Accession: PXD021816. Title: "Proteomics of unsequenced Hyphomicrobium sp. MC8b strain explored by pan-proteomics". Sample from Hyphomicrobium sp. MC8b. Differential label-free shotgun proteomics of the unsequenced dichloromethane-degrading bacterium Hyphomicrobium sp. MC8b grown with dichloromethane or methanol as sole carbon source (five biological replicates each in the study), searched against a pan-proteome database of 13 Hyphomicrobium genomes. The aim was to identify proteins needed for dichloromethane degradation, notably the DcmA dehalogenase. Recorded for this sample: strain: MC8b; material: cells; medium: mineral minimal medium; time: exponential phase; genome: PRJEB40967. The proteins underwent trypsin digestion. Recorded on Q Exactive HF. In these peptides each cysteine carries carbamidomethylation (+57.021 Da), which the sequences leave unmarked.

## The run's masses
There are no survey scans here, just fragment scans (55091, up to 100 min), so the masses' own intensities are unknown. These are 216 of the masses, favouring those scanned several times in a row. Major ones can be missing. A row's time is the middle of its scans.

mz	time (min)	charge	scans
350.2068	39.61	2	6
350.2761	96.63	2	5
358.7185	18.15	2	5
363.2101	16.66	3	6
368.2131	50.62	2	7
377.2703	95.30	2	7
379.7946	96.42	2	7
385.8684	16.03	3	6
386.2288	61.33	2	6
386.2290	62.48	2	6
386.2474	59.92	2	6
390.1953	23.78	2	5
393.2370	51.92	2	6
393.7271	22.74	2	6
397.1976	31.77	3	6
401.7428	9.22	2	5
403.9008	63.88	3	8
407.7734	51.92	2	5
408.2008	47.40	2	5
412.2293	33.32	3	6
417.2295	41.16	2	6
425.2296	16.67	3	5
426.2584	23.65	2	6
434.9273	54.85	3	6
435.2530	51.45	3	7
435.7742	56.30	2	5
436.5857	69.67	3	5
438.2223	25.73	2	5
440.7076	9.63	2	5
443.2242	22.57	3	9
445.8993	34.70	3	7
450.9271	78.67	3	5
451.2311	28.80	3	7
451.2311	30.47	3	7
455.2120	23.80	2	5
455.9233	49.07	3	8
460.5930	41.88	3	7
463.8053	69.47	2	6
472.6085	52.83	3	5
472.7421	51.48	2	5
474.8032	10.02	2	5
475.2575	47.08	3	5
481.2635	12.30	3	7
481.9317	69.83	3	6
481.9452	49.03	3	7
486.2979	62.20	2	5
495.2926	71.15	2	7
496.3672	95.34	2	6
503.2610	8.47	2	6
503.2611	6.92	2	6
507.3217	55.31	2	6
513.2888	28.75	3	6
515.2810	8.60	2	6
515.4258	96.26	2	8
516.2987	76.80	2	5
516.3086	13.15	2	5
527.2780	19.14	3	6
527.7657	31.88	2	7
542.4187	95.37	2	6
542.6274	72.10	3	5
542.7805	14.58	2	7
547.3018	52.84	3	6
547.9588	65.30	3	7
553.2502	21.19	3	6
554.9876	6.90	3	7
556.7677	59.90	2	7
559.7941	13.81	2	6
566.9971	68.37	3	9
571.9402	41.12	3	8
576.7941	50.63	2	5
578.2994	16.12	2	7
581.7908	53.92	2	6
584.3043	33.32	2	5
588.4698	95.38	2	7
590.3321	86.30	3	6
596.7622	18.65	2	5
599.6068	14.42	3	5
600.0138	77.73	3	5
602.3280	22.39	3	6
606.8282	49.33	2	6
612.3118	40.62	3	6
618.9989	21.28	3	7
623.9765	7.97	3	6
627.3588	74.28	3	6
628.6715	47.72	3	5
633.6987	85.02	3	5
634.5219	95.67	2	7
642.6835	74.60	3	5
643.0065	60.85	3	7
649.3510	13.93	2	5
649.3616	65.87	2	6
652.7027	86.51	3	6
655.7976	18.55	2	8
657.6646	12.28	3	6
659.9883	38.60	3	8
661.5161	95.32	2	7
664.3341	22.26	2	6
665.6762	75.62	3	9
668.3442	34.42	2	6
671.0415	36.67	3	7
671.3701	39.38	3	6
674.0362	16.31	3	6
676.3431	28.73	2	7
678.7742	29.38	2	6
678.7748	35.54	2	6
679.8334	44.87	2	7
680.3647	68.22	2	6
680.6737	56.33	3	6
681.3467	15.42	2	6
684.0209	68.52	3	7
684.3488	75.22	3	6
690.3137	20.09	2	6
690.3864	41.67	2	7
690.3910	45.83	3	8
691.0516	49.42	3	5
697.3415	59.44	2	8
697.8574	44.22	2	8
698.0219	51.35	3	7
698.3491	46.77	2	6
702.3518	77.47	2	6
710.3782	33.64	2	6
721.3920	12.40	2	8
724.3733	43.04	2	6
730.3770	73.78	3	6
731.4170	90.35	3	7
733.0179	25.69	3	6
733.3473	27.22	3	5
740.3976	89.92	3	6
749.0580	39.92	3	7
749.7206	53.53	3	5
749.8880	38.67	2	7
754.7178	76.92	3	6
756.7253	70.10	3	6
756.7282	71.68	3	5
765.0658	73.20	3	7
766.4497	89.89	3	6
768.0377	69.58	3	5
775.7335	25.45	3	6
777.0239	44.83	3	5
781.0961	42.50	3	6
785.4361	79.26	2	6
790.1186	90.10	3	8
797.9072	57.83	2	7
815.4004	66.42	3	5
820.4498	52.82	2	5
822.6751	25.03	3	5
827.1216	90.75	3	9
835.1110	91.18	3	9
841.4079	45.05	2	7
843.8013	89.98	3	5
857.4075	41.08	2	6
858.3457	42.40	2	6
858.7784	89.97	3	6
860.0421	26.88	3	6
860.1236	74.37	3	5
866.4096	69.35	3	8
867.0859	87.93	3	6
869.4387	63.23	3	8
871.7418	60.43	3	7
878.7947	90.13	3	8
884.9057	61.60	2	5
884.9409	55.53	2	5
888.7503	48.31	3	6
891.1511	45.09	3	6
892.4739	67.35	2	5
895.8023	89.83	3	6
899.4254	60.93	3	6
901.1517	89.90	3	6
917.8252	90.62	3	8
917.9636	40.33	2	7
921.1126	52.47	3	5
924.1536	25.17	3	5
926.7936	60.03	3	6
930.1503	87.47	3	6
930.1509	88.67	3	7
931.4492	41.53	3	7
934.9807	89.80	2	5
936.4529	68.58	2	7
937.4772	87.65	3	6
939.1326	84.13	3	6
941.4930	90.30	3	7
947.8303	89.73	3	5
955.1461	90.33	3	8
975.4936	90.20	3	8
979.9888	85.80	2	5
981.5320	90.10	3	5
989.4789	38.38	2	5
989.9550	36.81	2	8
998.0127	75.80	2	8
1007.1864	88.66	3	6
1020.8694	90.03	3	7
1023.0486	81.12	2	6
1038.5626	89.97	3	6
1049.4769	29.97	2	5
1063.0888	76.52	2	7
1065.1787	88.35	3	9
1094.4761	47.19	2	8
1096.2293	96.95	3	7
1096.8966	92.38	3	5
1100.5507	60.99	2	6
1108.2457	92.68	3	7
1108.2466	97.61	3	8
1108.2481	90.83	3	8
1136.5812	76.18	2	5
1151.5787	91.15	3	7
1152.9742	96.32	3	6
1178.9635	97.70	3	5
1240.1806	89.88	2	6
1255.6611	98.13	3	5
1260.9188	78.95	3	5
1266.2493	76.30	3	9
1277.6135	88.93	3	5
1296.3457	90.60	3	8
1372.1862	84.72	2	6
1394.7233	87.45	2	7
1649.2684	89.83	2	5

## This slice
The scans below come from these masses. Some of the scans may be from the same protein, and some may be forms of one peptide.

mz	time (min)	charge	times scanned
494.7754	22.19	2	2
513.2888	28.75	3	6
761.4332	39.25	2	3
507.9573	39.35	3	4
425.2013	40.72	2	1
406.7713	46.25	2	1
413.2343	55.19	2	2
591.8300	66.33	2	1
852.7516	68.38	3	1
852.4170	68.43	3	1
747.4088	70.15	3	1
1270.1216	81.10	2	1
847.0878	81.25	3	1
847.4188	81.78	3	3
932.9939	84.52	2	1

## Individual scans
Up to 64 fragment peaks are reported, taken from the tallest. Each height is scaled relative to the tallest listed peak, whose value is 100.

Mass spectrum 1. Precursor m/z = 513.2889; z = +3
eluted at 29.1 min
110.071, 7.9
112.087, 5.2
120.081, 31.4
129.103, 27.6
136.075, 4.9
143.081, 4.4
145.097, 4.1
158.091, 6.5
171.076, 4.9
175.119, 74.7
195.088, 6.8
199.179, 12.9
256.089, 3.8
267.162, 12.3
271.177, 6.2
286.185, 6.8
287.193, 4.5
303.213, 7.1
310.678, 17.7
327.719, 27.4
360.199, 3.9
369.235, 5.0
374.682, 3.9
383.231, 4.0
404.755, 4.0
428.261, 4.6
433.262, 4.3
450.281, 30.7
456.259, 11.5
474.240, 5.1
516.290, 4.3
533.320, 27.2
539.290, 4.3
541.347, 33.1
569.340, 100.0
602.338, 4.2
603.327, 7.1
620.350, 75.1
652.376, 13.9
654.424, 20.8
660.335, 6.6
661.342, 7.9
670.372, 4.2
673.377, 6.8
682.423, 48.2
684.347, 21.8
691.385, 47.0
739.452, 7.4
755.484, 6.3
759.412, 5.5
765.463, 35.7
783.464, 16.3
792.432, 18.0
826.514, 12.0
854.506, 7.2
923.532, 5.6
Candidate: IIRGELTASM[+15.9949]FKR
Assignment confidence: 0.99
Fragment ions: 112.087 is R-NH3 immonium, 120.081 is F immonium, 158.091 is y1-NH3, 175.119 is y1, 199.179 is a2, 286.185 is y2-NH3, 303.213 is y2, 383.231 is b7-H2O^2+, 450.281 is y3, 456.259 is int IRGE, 533.320 is y4-CH4SO, 541.347 is a5, 569.340 is b5, 620.350 is y5-CH4SO, 654.424 is a6, 682.423 is b6, 684.347 is y5, 691.385 is y6-CH4SO, 765.463 is b7-H2O, 783.464 is b7, 792.432 is y7-CH4SO, 826.514 is a8, 854.506 is b8, 923.532 is b9-H2O

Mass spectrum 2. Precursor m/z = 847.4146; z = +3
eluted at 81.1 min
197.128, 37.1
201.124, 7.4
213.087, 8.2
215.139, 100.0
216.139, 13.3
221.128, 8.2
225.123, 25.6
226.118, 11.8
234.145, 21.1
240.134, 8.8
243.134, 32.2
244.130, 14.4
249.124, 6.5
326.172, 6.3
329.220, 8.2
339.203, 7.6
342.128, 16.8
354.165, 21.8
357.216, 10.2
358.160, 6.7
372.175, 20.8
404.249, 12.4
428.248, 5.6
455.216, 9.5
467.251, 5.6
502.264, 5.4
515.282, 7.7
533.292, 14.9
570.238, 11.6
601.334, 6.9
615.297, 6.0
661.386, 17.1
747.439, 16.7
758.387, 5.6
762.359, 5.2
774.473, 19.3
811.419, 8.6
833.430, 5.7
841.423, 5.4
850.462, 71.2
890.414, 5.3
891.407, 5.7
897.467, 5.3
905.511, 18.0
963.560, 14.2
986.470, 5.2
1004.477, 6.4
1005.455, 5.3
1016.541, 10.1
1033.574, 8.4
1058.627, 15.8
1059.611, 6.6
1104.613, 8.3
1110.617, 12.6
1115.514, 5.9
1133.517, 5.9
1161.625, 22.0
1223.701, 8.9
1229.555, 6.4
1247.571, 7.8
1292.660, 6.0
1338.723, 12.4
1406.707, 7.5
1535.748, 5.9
Candidate: EIELEDKFENMGAQMLKEVASK at M+1
Assignment confidence: 0.85
Fragment ions: 215.139 is a2, 225.123 is b2-H2O, 234.145 is y2, 243.134 is b2, 244.130 is int DK, 354.165 is b3-H2O, 358.160 is int LED, 372.175 is b3, 404.249 is y4, 428.248 is int KEVA, 467.251 is b4-H2O, 502.264 is int MLKE, 515.282 is y5-H2O, 533.292 is y5, 661.386 is y6, 774.473 is y7, 905.511 is y8, 986.470 is b8-H2O, 1016.541 is y9-NH3, 1033.574 is y9, 1104.613 is y10, 1115.514 is b9-H2O, 1161.625 is y11, 1229.555 is b10-H2O, 1247.571 is b10, 1292.660 is y12, 1406.707 is y13, 1535.748 is y14

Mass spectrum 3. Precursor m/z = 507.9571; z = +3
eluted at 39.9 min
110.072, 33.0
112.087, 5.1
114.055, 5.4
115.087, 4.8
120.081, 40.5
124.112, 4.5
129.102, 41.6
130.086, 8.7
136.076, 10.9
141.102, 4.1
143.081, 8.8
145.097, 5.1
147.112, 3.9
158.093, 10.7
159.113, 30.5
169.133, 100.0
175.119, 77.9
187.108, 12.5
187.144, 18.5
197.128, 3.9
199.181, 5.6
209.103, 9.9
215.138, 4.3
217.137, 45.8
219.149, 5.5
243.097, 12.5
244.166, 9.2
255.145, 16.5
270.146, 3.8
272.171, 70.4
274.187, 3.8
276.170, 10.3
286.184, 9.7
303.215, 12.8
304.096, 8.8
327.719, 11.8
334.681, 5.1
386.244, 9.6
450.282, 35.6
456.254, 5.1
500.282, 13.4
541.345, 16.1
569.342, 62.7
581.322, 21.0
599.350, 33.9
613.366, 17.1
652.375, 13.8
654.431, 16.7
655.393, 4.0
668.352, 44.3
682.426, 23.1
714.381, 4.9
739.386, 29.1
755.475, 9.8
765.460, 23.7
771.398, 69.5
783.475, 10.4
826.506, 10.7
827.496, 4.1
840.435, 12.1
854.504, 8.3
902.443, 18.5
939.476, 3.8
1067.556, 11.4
Compared with scan 1, the neutral mass is about 16.00 Da lighter. Shared peaks include that scan's b5, b6, b7, b8, y1, y2 and y3. Moved by the same mass: that scan's y5 to 668.352.
Candidate: IIRGELTASMFKR
Assignment confidence: 0.99
Fragment ions: 112.087 is R-NH3 immonium, 120.081 is F immonium, 158.093 is y1-NH3, 175.119 is y1, 199.181 is a2, 276.170 is b5-H2O^2+, 286.184 is y2-NH3, 303.215 is y2, 334.681 is y5^2+, 450.282 is y3, 456.254 is int IRGE, 541.345 is a5, 569.342 is b5, 581.322 is y4, 654.431 is a6, 668.352 is y5, 682.426 is b6, 739.386 is y6, 755.475 is a7, 765.460 is b7-H2O, 783.475 is b7, 840.435 is y7, 854.504 is b8

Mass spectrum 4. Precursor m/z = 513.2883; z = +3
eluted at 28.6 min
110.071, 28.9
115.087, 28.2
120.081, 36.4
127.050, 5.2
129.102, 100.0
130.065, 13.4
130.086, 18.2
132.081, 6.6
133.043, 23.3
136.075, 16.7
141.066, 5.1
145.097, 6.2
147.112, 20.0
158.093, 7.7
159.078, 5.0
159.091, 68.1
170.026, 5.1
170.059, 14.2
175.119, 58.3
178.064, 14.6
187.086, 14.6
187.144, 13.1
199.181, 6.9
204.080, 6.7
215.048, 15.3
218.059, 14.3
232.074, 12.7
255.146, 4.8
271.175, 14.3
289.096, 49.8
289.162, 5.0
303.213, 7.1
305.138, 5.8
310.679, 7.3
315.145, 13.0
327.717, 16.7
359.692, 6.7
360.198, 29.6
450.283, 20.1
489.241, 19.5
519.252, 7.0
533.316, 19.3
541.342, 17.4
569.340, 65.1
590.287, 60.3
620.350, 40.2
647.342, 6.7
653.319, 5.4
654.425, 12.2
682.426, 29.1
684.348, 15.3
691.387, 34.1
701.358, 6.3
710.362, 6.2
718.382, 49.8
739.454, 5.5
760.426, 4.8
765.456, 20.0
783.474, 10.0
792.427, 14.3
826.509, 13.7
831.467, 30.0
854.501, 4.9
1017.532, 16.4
The same precursor as scan 1. Shared peaks include scan 1's b5, b6, b7, b8, y1, y2, y3 and y5.
Candidate: IIRGELTASM[+15.9949]FKR
Assignment confidence: 0.99
Fragment ions: 120.081 is F immonium, 158.093 is y1-NH3, 175.119 is y1, 199.181 is a2, 303.213 is y2, 450.283 is y3, 533.316 is y4-CH4SO, 541.342 is a5, 569.340 is b5, 620.350 is y5-CH4SO, 647.342 is y11-H2O^2+, 654.425 is a6, 682.426 is b6, 684.348 is y5, 691.387 is y6-CH4SO, 765.456 is b7-H2O, 783.474 is b7, 826.509 is a8, 854.501 is b8

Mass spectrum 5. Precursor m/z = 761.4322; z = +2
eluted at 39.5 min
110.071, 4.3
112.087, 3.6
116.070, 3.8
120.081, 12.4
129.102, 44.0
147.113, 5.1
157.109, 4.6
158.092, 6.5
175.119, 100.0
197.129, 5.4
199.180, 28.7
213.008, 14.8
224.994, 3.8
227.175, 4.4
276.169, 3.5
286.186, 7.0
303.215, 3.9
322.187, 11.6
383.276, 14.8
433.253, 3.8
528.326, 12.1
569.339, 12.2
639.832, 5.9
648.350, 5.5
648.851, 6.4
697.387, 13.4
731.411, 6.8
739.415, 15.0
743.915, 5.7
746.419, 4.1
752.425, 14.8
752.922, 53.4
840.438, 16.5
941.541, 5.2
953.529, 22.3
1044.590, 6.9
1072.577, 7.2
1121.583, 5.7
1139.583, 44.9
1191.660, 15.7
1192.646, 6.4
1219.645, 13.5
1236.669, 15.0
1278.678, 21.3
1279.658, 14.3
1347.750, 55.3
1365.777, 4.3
The same neutral mass as scan 3, at another charge and at about the same time. Recurring here: that scan's b5, y1, y2 and y7.
Candidate: IIRGELTASMFKR
Assignment confidence: 0.99
Fragment ions: 112.087 is R-NH3 immonium, 120.081 is F immonium, 157.109 is y1-H2O, 158.092 is y1-NH3, 175.119 is y1, 199.180 is a2, 227.175 is b2, 276.169 is int FK, 286.186 is y2-NH3, 303.215 is y2, 383.276 is b3, 433.253 is y3-NH3, 569.339 is b5, 639.832 is y11-NH3^2+, 648.350 is y11^2+, 648.851 is y11^2+ 13C, 752.425 is precursor-H2O^2+, 752.922 is precursor-NH3^2+, 840.438 is y7, 941.541 is b9, 953.529 is y8, 1044.590 is a10, 1072.577 is b10, 1121.583 is y10-H2O, 1139.583 is y10, 1191.660 is a11, 1219.645 is b11, 1347.750 is b12

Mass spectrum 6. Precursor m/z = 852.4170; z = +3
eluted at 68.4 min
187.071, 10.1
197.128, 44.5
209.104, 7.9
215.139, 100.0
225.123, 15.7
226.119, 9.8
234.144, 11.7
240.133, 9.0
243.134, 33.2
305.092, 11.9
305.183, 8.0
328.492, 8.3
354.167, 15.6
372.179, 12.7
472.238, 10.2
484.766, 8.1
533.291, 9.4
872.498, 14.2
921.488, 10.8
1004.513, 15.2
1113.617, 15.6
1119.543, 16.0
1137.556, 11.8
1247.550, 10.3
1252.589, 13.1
Candidate: EIELEDKFENMGAQM[+15.9949]LKEVASK
Assignment confidence: 0.45
Other possibilities: EIELEDKFENM[+15.9949]GAQMLKEVASK (confidence 0.40)
The fragments leave the site open.
Fragment ions (first sequence): 215.139 is a2, 225.123 is b2-H2O, 234.144 is y2, 243.134 is b2, 305.183 is y3, 354.167 is b3-H2O, 372.179 is b3, 533.291 is y5

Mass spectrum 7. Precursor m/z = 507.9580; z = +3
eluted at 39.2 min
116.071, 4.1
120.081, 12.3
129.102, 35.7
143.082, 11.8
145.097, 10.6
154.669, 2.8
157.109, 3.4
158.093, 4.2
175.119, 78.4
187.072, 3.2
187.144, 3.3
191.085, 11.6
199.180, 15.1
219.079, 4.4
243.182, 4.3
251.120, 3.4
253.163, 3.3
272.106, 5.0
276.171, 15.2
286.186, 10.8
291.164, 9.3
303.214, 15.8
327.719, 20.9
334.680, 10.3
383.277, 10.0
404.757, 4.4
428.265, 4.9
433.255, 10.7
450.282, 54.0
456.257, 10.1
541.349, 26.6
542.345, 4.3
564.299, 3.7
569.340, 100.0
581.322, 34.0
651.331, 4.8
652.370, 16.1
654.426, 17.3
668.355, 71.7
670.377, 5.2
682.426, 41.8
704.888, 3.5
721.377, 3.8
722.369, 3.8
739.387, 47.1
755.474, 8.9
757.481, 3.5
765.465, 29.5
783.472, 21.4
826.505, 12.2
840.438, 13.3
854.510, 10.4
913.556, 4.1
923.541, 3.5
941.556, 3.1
The same neutral mass as scan 5, at another charge and at about the same time. Recurring here: that scan's b3, b5, y1, y2 and y7.
Candidate: IIRGELTASMFKR
Assignment confidence: 0.99
Fragment ions: 120.081 is F immonium, 157.109 is y1-H2O, 158.093 is y1-NH3, 175.119 is y1, 187.072 is int GE, 191.085 is int SM-CO, 199.180 is a2, 219.079 is int SM, 276.171 is b5-H2O^2+, 286.186 is y2-NH3, 291.164 is y4^2+, 303.214 is y2, 334.680 is y5^2+, 383.277 is b3, 433.255 is y3-NH3, 450.282 is y3, 456.257 is int IRGE, 541.349 is a5, 564.299 is y4-NH3, 569.340 is b5, 581.322 is y4, 651.331 is y5-NH3, 654.426 is a6, 668.355 is y5, 682.426 is b6, 704.888 is y12^2+, 721.377 is y6-H2O, 722.369 is y6-NH3, 739.387 is y6, 755.474 is a7, 765.465 is b7-H2O, 783.472 is b7, 840.438 is y7, 854.510 is b8

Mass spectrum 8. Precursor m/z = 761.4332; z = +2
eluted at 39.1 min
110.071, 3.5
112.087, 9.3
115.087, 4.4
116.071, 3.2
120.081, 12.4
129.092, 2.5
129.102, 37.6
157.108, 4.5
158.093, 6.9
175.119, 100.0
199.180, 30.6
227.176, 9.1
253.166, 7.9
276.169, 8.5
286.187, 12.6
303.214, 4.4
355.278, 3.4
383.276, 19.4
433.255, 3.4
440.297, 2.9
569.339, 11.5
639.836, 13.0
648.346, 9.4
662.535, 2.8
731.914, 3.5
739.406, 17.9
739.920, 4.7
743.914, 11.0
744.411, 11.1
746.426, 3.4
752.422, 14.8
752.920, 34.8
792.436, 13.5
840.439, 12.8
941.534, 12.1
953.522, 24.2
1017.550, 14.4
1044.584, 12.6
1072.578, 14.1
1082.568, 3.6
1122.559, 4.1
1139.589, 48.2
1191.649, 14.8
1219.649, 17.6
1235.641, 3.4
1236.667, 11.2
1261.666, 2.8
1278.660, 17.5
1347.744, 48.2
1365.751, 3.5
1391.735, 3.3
Same neutral mass as scan 7, in a different charge state and at about the same time. The peaks in common include scan 7's b3, b5, y1, y2 and y7.
Candidate: IIRGELTASMFKR
Assignment confidence: 0.99
Fragment ions: 112.087 is R-NH3 immonium, 120.081 is F immonium, 157.108 is y1-H2O, 158.093 is y1-NH3, 175.119 is y1, 199.180 is a2, 227.176 is b2, 276.169 is int FK, 286.187 is y2-NH3, 303.214 is y2, 355.278 is a3, 383.276 is b3, 433.255 is y3-NH3, 440.297 is b4, 569.339 is b5, 639.836 is y11-NH3^2+, 648.346 is y11^2+, 752.422 is precursor-H2O^2+, 752.920 is precursor-NH3^2+, 840.439 is y7, 941.534 is b9, 953.522 is y8, 1044.584 is a10, 1072.578 is b10, 1082.568 is y9, 1122.559 is y10-NH3, 1139.589 is y10, 1191.649 is a11, 1219.649 is b11, 1278.660 is y11-NH3, 1347.744 is b12, 1391.735 is y12-NH3

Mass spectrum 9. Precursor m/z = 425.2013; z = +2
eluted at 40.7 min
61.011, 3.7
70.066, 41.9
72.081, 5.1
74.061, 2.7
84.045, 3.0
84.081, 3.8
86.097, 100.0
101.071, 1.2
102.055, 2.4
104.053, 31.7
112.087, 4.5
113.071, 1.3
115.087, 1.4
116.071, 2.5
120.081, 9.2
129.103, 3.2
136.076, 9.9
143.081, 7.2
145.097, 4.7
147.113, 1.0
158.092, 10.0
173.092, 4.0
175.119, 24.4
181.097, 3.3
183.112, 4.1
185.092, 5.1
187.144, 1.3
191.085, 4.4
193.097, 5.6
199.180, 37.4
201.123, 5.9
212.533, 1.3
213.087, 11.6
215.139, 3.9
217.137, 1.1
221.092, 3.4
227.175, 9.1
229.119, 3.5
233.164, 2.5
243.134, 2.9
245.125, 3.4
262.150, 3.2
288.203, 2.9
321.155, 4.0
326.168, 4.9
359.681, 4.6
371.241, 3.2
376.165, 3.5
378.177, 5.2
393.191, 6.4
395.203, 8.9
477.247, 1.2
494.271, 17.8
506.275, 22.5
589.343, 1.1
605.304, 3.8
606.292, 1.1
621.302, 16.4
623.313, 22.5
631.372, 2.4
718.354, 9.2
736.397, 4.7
Candidate: MPDIM[+15.9949]AR
Assignment confidence: 0.99
Protein: L-seryl-tRNA(Sec) selenium transferase (selA, A0A1I7NGF7, Hyphomicrobium facile)
Fragment ions: 70.066 is P immonium, 86.097 is L/I immonium, 104.053 is M immonium, 112.087 is R-NH3 immonium, 158.092 is y1-NH3, 175.119 is y1, 185.092 is int PD-CO, 201.123 is int DI-CO, 213.087 is int PD, 229.119 is int DI, 245.125 is y4-NH3^2+, 326.168 is int PDI, 359.681 is y6^2+, 376.165 is y3-NH3, 393.191 is y3, 506.275 is y4, 621.302 is y5, 718.354 is y6

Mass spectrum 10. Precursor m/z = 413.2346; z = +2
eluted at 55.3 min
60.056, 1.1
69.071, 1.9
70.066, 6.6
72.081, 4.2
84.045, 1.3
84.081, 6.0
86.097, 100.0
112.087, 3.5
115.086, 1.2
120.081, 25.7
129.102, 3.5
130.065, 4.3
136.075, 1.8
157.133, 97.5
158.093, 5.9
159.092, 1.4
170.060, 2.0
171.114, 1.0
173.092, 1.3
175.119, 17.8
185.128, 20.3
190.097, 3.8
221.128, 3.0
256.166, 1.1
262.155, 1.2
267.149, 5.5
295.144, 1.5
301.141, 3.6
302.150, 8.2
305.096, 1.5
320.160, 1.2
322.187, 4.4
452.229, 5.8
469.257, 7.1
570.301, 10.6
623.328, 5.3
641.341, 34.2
Candidate: AIATFFR
Assignment confidence: 0.99
Protein: Peptidase M48 Ste24p (HYPDE_27688, N0B4R4, Hyphomicrobium denitrificans)
Fragment ions: 86.097 is L/I immonium, 112.087 is R-NH3 immonium, 120.081 is F immonium, 157.133 is a2, 158.093 is y1-NH3, 173.092 is int AT, 175.119 is y1, 185.128 is b2, 256.166 is b3, 267.149 is int FF-CO, 295.144 is int FF, 302.150 is int ATF-H2O, 320.160 is int ATF, 322.187 is y2, 452.229 is y3-NH3, 469.257 is y3, 570.301 is y4, 623.328 is y5-H2O, 641.341 is y5

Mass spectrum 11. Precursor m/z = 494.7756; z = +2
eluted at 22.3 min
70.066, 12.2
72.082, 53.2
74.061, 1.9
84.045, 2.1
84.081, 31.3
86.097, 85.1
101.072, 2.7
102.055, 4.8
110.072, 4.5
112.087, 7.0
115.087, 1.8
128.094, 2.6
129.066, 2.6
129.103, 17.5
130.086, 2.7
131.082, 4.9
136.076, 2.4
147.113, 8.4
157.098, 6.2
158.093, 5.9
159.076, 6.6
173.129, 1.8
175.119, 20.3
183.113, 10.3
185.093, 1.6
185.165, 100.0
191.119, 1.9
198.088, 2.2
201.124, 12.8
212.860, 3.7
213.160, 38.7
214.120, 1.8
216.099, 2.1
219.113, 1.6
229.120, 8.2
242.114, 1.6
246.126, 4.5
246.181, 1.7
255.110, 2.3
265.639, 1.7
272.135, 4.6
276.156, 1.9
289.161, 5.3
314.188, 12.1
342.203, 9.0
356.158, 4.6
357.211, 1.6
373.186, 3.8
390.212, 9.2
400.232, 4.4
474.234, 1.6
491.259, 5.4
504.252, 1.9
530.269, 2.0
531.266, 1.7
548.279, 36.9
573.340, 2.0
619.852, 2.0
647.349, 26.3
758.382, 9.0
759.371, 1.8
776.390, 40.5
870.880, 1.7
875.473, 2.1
Candidate: LVEVGTTNR
Assignment confidence: 0.99
Protein: L-seryl-tRNA(Sec) selenium transferase (selA, A0A1I7NGF7, Hyphomicrobium facile)
Fragment ions: 72.082 is V immonium, 74.061 is T immonium, 84.045 is E-H2O immonium, 86.097 is L/I immonium, 102.055 is E immonium, 112.087 is R-NH3 immonium, 129.103 is int VG-CO, 131.082 is int GT-CO, 157.098 is int VG, 158.093 is y1-NH3, 159.076 is int GT, 175.119 is y1, 185.165 is a2, 198.088 is int TN-H2O, 201.124 is int VE-CO, 213.160 is b2, 216.099 is int TN, 229.120 is int VE, 265.639 is y5-H2O^2+, 272.135 is y2-NH3, 289.161 is y2, 342.203 is b3, 373.186 is y3-NH3, 390.212 is y3, 474.234 is y4-NH3, 491.259 is y4, 530.269 is y5-H2O, 548.279 is y5, 647.349 is y6, 758.382 is y7-H2O, 759.371 is y7-NH3, 776.390 is y7

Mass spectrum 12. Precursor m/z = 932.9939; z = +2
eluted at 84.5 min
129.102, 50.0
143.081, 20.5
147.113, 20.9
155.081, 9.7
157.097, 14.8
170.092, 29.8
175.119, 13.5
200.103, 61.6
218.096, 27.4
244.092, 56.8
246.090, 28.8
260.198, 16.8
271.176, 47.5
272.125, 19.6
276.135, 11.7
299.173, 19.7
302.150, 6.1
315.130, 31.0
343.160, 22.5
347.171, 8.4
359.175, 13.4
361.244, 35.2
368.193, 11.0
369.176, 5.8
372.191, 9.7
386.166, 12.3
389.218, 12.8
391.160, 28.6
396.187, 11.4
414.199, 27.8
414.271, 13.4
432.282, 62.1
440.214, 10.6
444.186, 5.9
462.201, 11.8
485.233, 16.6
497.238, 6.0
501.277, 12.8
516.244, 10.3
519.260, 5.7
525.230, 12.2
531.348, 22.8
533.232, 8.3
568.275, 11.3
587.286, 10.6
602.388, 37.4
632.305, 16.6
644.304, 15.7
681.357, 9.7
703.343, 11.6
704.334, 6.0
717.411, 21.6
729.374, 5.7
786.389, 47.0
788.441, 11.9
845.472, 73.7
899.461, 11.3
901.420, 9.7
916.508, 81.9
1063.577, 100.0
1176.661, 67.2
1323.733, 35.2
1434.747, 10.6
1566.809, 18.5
Candidate: AAGVDQFLFAGADAVATLK
Assignment confidence: 0.99
Fragment ions: 129.102 is y1-H2O, 143.081 is b2, 147.113 is y1, 157.097 is int GV, 200.103 is b3, 244.092 is int DQ, 260.198 is y2, 271.176 is a4, 272.125 is int GVD, 276.135 is int QF, 299.173 is b4, 315.130 is int AGAD, 343.160 is int VDQ, 347.171 is int FAGA, 361.244 is y3, 389.218 is int QFL, 391.160 is int DQF, 396.187 is b5-H2O, 414.199 is b5, 414.271 is y4-H2O, 432.282 is y4, 525.230 is b6-NH3, 531.348 is y5, 602.388 is y6, 717.411 is y7, 788.441 is y8, 845.472 is y9, 916.508 is y10, 1063.577 is y11, 1176.661 is y12, 1323.733 is y13, 1434.747 is y14-NH3, 1566.809 is y15

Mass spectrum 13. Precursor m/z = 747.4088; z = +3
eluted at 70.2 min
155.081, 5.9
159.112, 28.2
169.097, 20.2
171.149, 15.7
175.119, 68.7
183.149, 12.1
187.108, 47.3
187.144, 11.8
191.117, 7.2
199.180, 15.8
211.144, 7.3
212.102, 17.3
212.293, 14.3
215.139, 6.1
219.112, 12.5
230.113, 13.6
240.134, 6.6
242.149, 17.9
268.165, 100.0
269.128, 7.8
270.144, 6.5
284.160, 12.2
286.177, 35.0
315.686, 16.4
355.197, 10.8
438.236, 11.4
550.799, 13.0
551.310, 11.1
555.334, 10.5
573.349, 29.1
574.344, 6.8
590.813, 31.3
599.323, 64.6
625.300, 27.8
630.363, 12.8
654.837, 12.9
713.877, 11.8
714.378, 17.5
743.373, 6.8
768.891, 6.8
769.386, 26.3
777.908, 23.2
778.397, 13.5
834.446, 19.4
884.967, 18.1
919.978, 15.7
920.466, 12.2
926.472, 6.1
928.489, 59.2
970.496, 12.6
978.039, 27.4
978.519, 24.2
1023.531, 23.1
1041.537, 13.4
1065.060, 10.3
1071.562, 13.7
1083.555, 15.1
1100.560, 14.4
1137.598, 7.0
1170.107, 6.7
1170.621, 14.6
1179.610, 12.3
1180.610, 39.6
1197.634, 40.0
Candidate: no peptide assigned

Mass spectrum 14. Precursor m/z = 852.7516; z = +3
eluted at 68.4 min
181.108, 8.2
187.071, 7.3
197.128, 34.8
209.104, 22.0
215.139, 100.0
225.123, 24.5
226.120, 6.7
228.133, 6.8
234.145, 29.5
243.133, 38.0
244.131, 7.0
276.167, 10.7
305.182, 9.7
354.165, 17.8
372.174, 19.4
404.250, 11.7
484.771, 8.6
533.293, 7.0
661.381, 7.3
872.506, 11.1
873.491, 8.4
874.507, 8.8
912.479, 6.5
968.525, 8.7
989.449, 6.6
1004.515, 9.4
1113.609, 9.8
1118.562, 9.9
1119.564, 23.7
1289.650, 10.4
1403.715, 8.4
Candidate: EIELEDKFENM[+15.9949]GAQMLKEVASK at M+1
Assignment confidence: 0.50
Other possibilities: EIELEDKFENMGAQM[+15.9949]LKEVASK at M+1 (confidence 0.40)
The fragments leave the site open.
Fragment ions (first sequence): 215.139 is a2, 225.123 is b2-H2O, 234.145 is y2, 243.133 is b2, 244.131 is int DK, 305.182 is y3, 354.165 is b3-H2O, 372.174 is b3, 404.250 is y4, 533.293 is y5, 661.381 is y6

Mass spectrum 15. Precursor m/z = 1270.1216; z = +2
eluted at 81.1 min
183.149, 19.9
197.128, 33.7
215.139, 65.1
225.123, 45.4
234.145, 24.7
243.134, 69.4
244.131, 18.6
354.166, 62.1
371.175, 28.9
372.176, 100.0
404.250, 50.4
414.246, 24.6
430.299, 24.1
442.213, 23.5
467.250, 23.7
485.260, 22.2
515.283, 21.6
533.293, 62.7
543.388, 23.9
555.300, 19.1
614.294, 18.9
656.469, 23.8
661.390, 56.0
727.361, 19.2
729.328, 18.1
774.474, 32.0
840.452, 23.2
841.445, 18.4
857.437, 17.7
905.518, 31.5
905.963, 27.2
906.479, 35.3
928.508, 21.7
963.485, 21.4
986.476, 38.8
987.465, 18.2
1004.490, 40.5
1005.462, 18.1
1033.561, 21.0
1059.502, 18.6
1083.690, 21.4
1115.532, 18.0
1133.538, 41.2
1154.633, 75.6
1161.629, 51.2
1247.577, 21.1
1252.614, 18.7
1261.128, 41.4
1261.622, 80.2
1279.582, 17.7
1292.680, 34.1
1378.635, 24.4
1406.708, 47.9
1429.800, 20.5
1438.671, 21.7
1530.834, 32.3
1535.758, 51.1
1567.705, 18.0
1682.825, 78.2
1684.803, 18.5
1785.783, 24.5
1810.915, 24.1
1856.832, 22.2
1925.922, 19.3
Candidate: EIELEDKFENMGAQMLKEVASK
Assignment confidence: 0.99
Fragment ions: 215.139 is a2, 225.123 is b2-H2O, 234.145 is y2, 243.134 is b2, 244.131 is int DK, 354.166 is b3-H2O, 372.176 is b3, 404.250 is y4, 467.250 is b4-H2O, 485.260 is b4, 515.283 is y5-H2O, 533.293 is y5, 614.294 is b5, 661.390 is y6, 729.328 is b6, 774.474 is y7, 857.437 is b7, 905.518 is y8, 905.963 is y16^2+, 963.485 is y17^2+, 986.476 is b8-H2O, 987.465 is b8-NH3, 1004.490 is b8, 1033.561 is y9, 1059.502 is b18-H2O^2+, 1115.532 is b9-H2O, 1133.538 is b9, 1161.629 is y11, 1247.577 is b10, 1261.128 is precursor-H2O^2+, 1261.622 is precursor-NH3^2+, 1292.680 is y12, 1378.635 is b11, 1406.708 is y13, 1535.758 is y14, 1682.825 is y15, 1810.915 is y16, 1925.922 is y17

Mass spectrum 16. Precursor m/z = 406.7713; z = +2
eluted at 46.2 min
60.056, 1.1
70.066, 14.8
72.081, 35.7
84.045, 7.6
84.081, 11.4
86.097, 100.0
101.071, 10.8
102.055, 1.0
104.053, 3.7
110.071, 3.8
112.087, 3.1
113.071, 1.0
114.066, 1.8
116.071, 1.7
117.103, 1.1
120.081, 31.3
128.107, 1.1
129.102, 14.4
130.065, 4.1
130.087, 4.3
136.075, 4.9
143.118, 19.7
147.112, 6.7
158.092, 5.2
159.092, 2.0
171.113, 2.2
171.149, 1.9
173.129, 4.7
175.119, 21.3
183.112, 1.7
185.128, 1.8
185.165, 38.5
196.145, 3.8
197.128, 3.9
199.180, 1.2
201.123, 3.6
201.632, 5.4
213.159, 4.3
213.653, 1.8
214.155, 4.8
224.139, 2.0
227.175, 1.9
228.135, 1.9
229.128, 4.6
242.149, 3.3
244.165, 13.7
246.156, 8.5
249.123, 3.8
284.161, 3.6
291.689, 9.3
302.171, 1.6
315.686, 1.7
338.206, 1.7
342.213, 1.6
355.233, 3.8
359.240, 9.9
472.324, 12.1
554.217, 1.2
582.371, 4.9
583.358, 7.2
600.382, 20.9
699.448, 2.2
Candidate: LVQLLAR
Assignment confidence: 0.95
Protein: Recombination protein RecR (recR, A0A1I7MVL0, Hyphomicrobium facile)
Fragment ions: 72.081 is V immonium, 84.045 is Q-NH3 immonium, 86.097 is L/I immonium, 101.071 is Q immonium, 112.087 is R-NH3 immonium, 158.092 is y1-NH3, 175.119 is y1, 185.128 is int LA, 185.165 is a2, 199.180 is int LL-CO, 213.159 is b2, 214.155 is int QL-CO, 227.175 is int LL, 228.135 is int VQ, 229.128 is y2-NH3, 242.149 is int QL, 246.156 is y2, 342.213 is y3-NH3, 355.233 is int QLL, 359.240 is y3, 472.324 is y4, 583.358 is y5-NH3, 600.382 is y5, 699.448 is y6

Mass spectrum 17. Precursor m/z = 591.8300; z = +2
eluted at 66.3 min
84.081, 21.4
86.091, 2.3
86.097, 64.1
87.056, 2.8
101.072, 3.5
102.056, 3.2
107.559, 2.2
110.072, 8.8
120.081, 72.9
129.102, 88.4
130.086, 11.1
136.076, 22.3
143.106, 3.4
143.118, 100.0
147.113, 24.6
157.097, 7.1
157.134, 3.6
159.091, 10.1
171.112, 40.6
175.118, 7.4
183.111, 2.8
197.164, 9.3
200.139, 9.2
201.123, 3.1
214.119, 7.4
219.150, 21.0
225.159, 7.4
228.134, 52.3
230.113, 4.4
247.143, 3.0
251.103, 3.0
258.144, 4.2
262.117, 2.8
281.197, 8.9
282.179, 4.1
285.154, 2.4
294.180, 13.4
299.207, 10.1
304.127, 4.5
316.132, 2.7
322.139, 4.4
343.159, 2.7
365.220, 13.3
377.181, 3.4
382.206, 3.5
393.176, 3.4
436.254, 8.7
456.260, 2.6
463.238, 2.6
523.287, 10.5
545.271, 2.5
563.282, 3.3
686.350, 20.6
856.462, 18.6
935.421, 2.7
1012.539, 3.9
Candidate: GIGVGIYSAAFK
Assignment confidence: 0.99
Protein: Selenide, water dikinase (selD, A0A1I7NGF5, Hyphomicrobium facile)
Fragment ions: 84.081 is K-NH3 immonium, 86.097 is L/I immonium, 120.081 is F immonium, 129.102 is y1-H2O, 130.086 is y1-NH3, 136.076 is Y immonium, 143.118 is a2, 147.113 is y1, 157.097 is int GV, 171.112 is b2, 200.139 is a3, 214.119 is int GVG, 228.134 is b3, 230.113 is int SAA, 251.103 is int YS, 294.180 is y2, 304.127 is int YSA-H2O, 322.139 is int YSA, 365.220 is y3, 377.181 is int SAAF, 393.176 is int YSAA, 436.254 is y4, 523.287 is y5, 686.350 is y6, 856.462 is y8, 1012.539 is y10

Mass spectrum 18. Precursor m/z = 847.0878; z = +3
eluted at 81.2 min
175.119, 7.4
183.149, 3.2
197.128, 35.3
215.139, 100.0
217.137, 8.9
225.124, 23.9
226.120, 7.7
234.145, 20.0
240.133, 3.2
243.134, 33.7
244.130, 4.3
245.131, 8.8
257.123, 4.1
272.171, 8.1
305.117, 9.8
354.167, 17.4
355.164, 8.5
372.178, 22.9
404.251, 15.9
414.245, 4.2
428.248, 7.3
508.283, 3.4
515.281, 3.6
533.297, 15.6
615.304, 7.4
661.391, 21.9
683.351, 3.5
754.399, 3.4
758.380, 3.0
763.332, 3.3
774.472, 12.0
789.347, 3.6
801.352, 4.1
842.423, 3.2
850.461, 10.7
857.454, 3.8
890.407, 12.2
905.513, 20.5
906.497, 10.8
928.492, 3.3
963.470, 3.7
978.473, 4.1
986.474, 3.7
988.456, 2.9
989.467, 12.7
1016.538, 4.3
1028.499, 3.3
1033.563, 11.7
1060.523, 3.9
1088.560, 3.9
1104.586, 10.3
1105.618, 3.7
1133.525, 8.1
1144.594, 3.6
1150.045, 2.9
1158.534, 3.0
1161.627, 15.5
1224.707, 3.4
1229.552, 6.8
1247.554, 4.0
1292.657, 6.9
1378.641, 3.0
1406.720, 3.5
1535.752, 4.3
Same neutral mass as scan 15, at another charge and at about the same time. Shared peaks include scan 15's y7, y8, y9, y11, y12, y13, y14 and y17^2+.
Candidate: EIELEDKFENMGAQMLKEVASK
Assignment confidence: 0.99
Fragment ions: 215.139 is a2, 217.137 is int ML-CO, 225.124 is b2-H2O, 234.145 is y2, 243.134 is b2, 244.130 is int DK, 245.131 is int ML, 257.123 is int GAQ, 354.167 is b3-H2O, 372.178 is b3, 404.251 is y4, 428.248 is int KEVA, 508.283 is y9-H2O^2+, 515.281 is y5-H2O, 533.297 is y5, 661.391 is y6, 774.472 is y7, 905.513 is y8, 963.470 is y17^2+, 986.474 is b8-H2O, 1016.538 is y9-NH3, 1033.563 is y9, 1104.586 is y10, 1133.525 is b9, 1144.594 is y11-NH3, 1161.627 is y11, 1229.552 is b10-H2O, 1247.554 is b10, 1292.657 is y12, 1378.641 is b11, 1406.720 is y13, 1535.752 is y14

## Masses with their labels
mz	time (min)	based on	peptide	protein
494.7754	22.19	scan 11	LVEVGTTNR	selA
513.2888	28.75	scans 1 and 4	IIRGELTASM[+15.9949]FKR	-
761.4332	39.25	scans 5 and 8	IIRGELTASMFKR	-
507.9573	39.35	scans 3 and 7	IIRGELTASMFKR	-
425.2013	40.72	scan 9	MPDIM[+15.9949]AR	selA
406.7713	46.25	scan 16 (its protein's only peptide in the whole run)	LVQLLAR	recR (rests on one peptide)
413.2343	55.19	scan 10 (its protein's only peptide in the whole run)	AIATFFR	Peptidase M48 Ste24p (N0B4R4) (rests on one peptide)
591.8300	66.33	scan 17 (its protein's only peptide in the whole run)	GIGVGIYSAAFK	selD (rests on one peptide)
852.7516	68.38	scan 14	EIELEDKFENM[+15.9949]GAQMLKEVASK at M+1 (site uncertain)	-
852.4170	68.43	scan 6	EIELEDKFENMGAQM[+15.9949]LKEVASK (site uncertain)	-
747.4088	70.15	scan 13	no label	-
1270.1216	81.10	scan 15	EIELEDKFENMGAQMLKEVASK	-
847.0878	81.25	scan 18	EIELEDKFENMGAQMLKEVASK	-
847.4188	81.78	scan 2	EIELEDKFENMGAQMLKEVASK at M+1	-
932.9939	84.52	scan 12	AAGVDQFLFAGADAVATLK	-

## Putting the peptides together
- Scans 9 and 11: 2 peptides of L-seryl-tRNA(Sec) selenium transferase (selA, A0A1I7NGF7, Hyphomicrobium facile). These scans cover residues 185-191 and 196-204 of its 477 residues.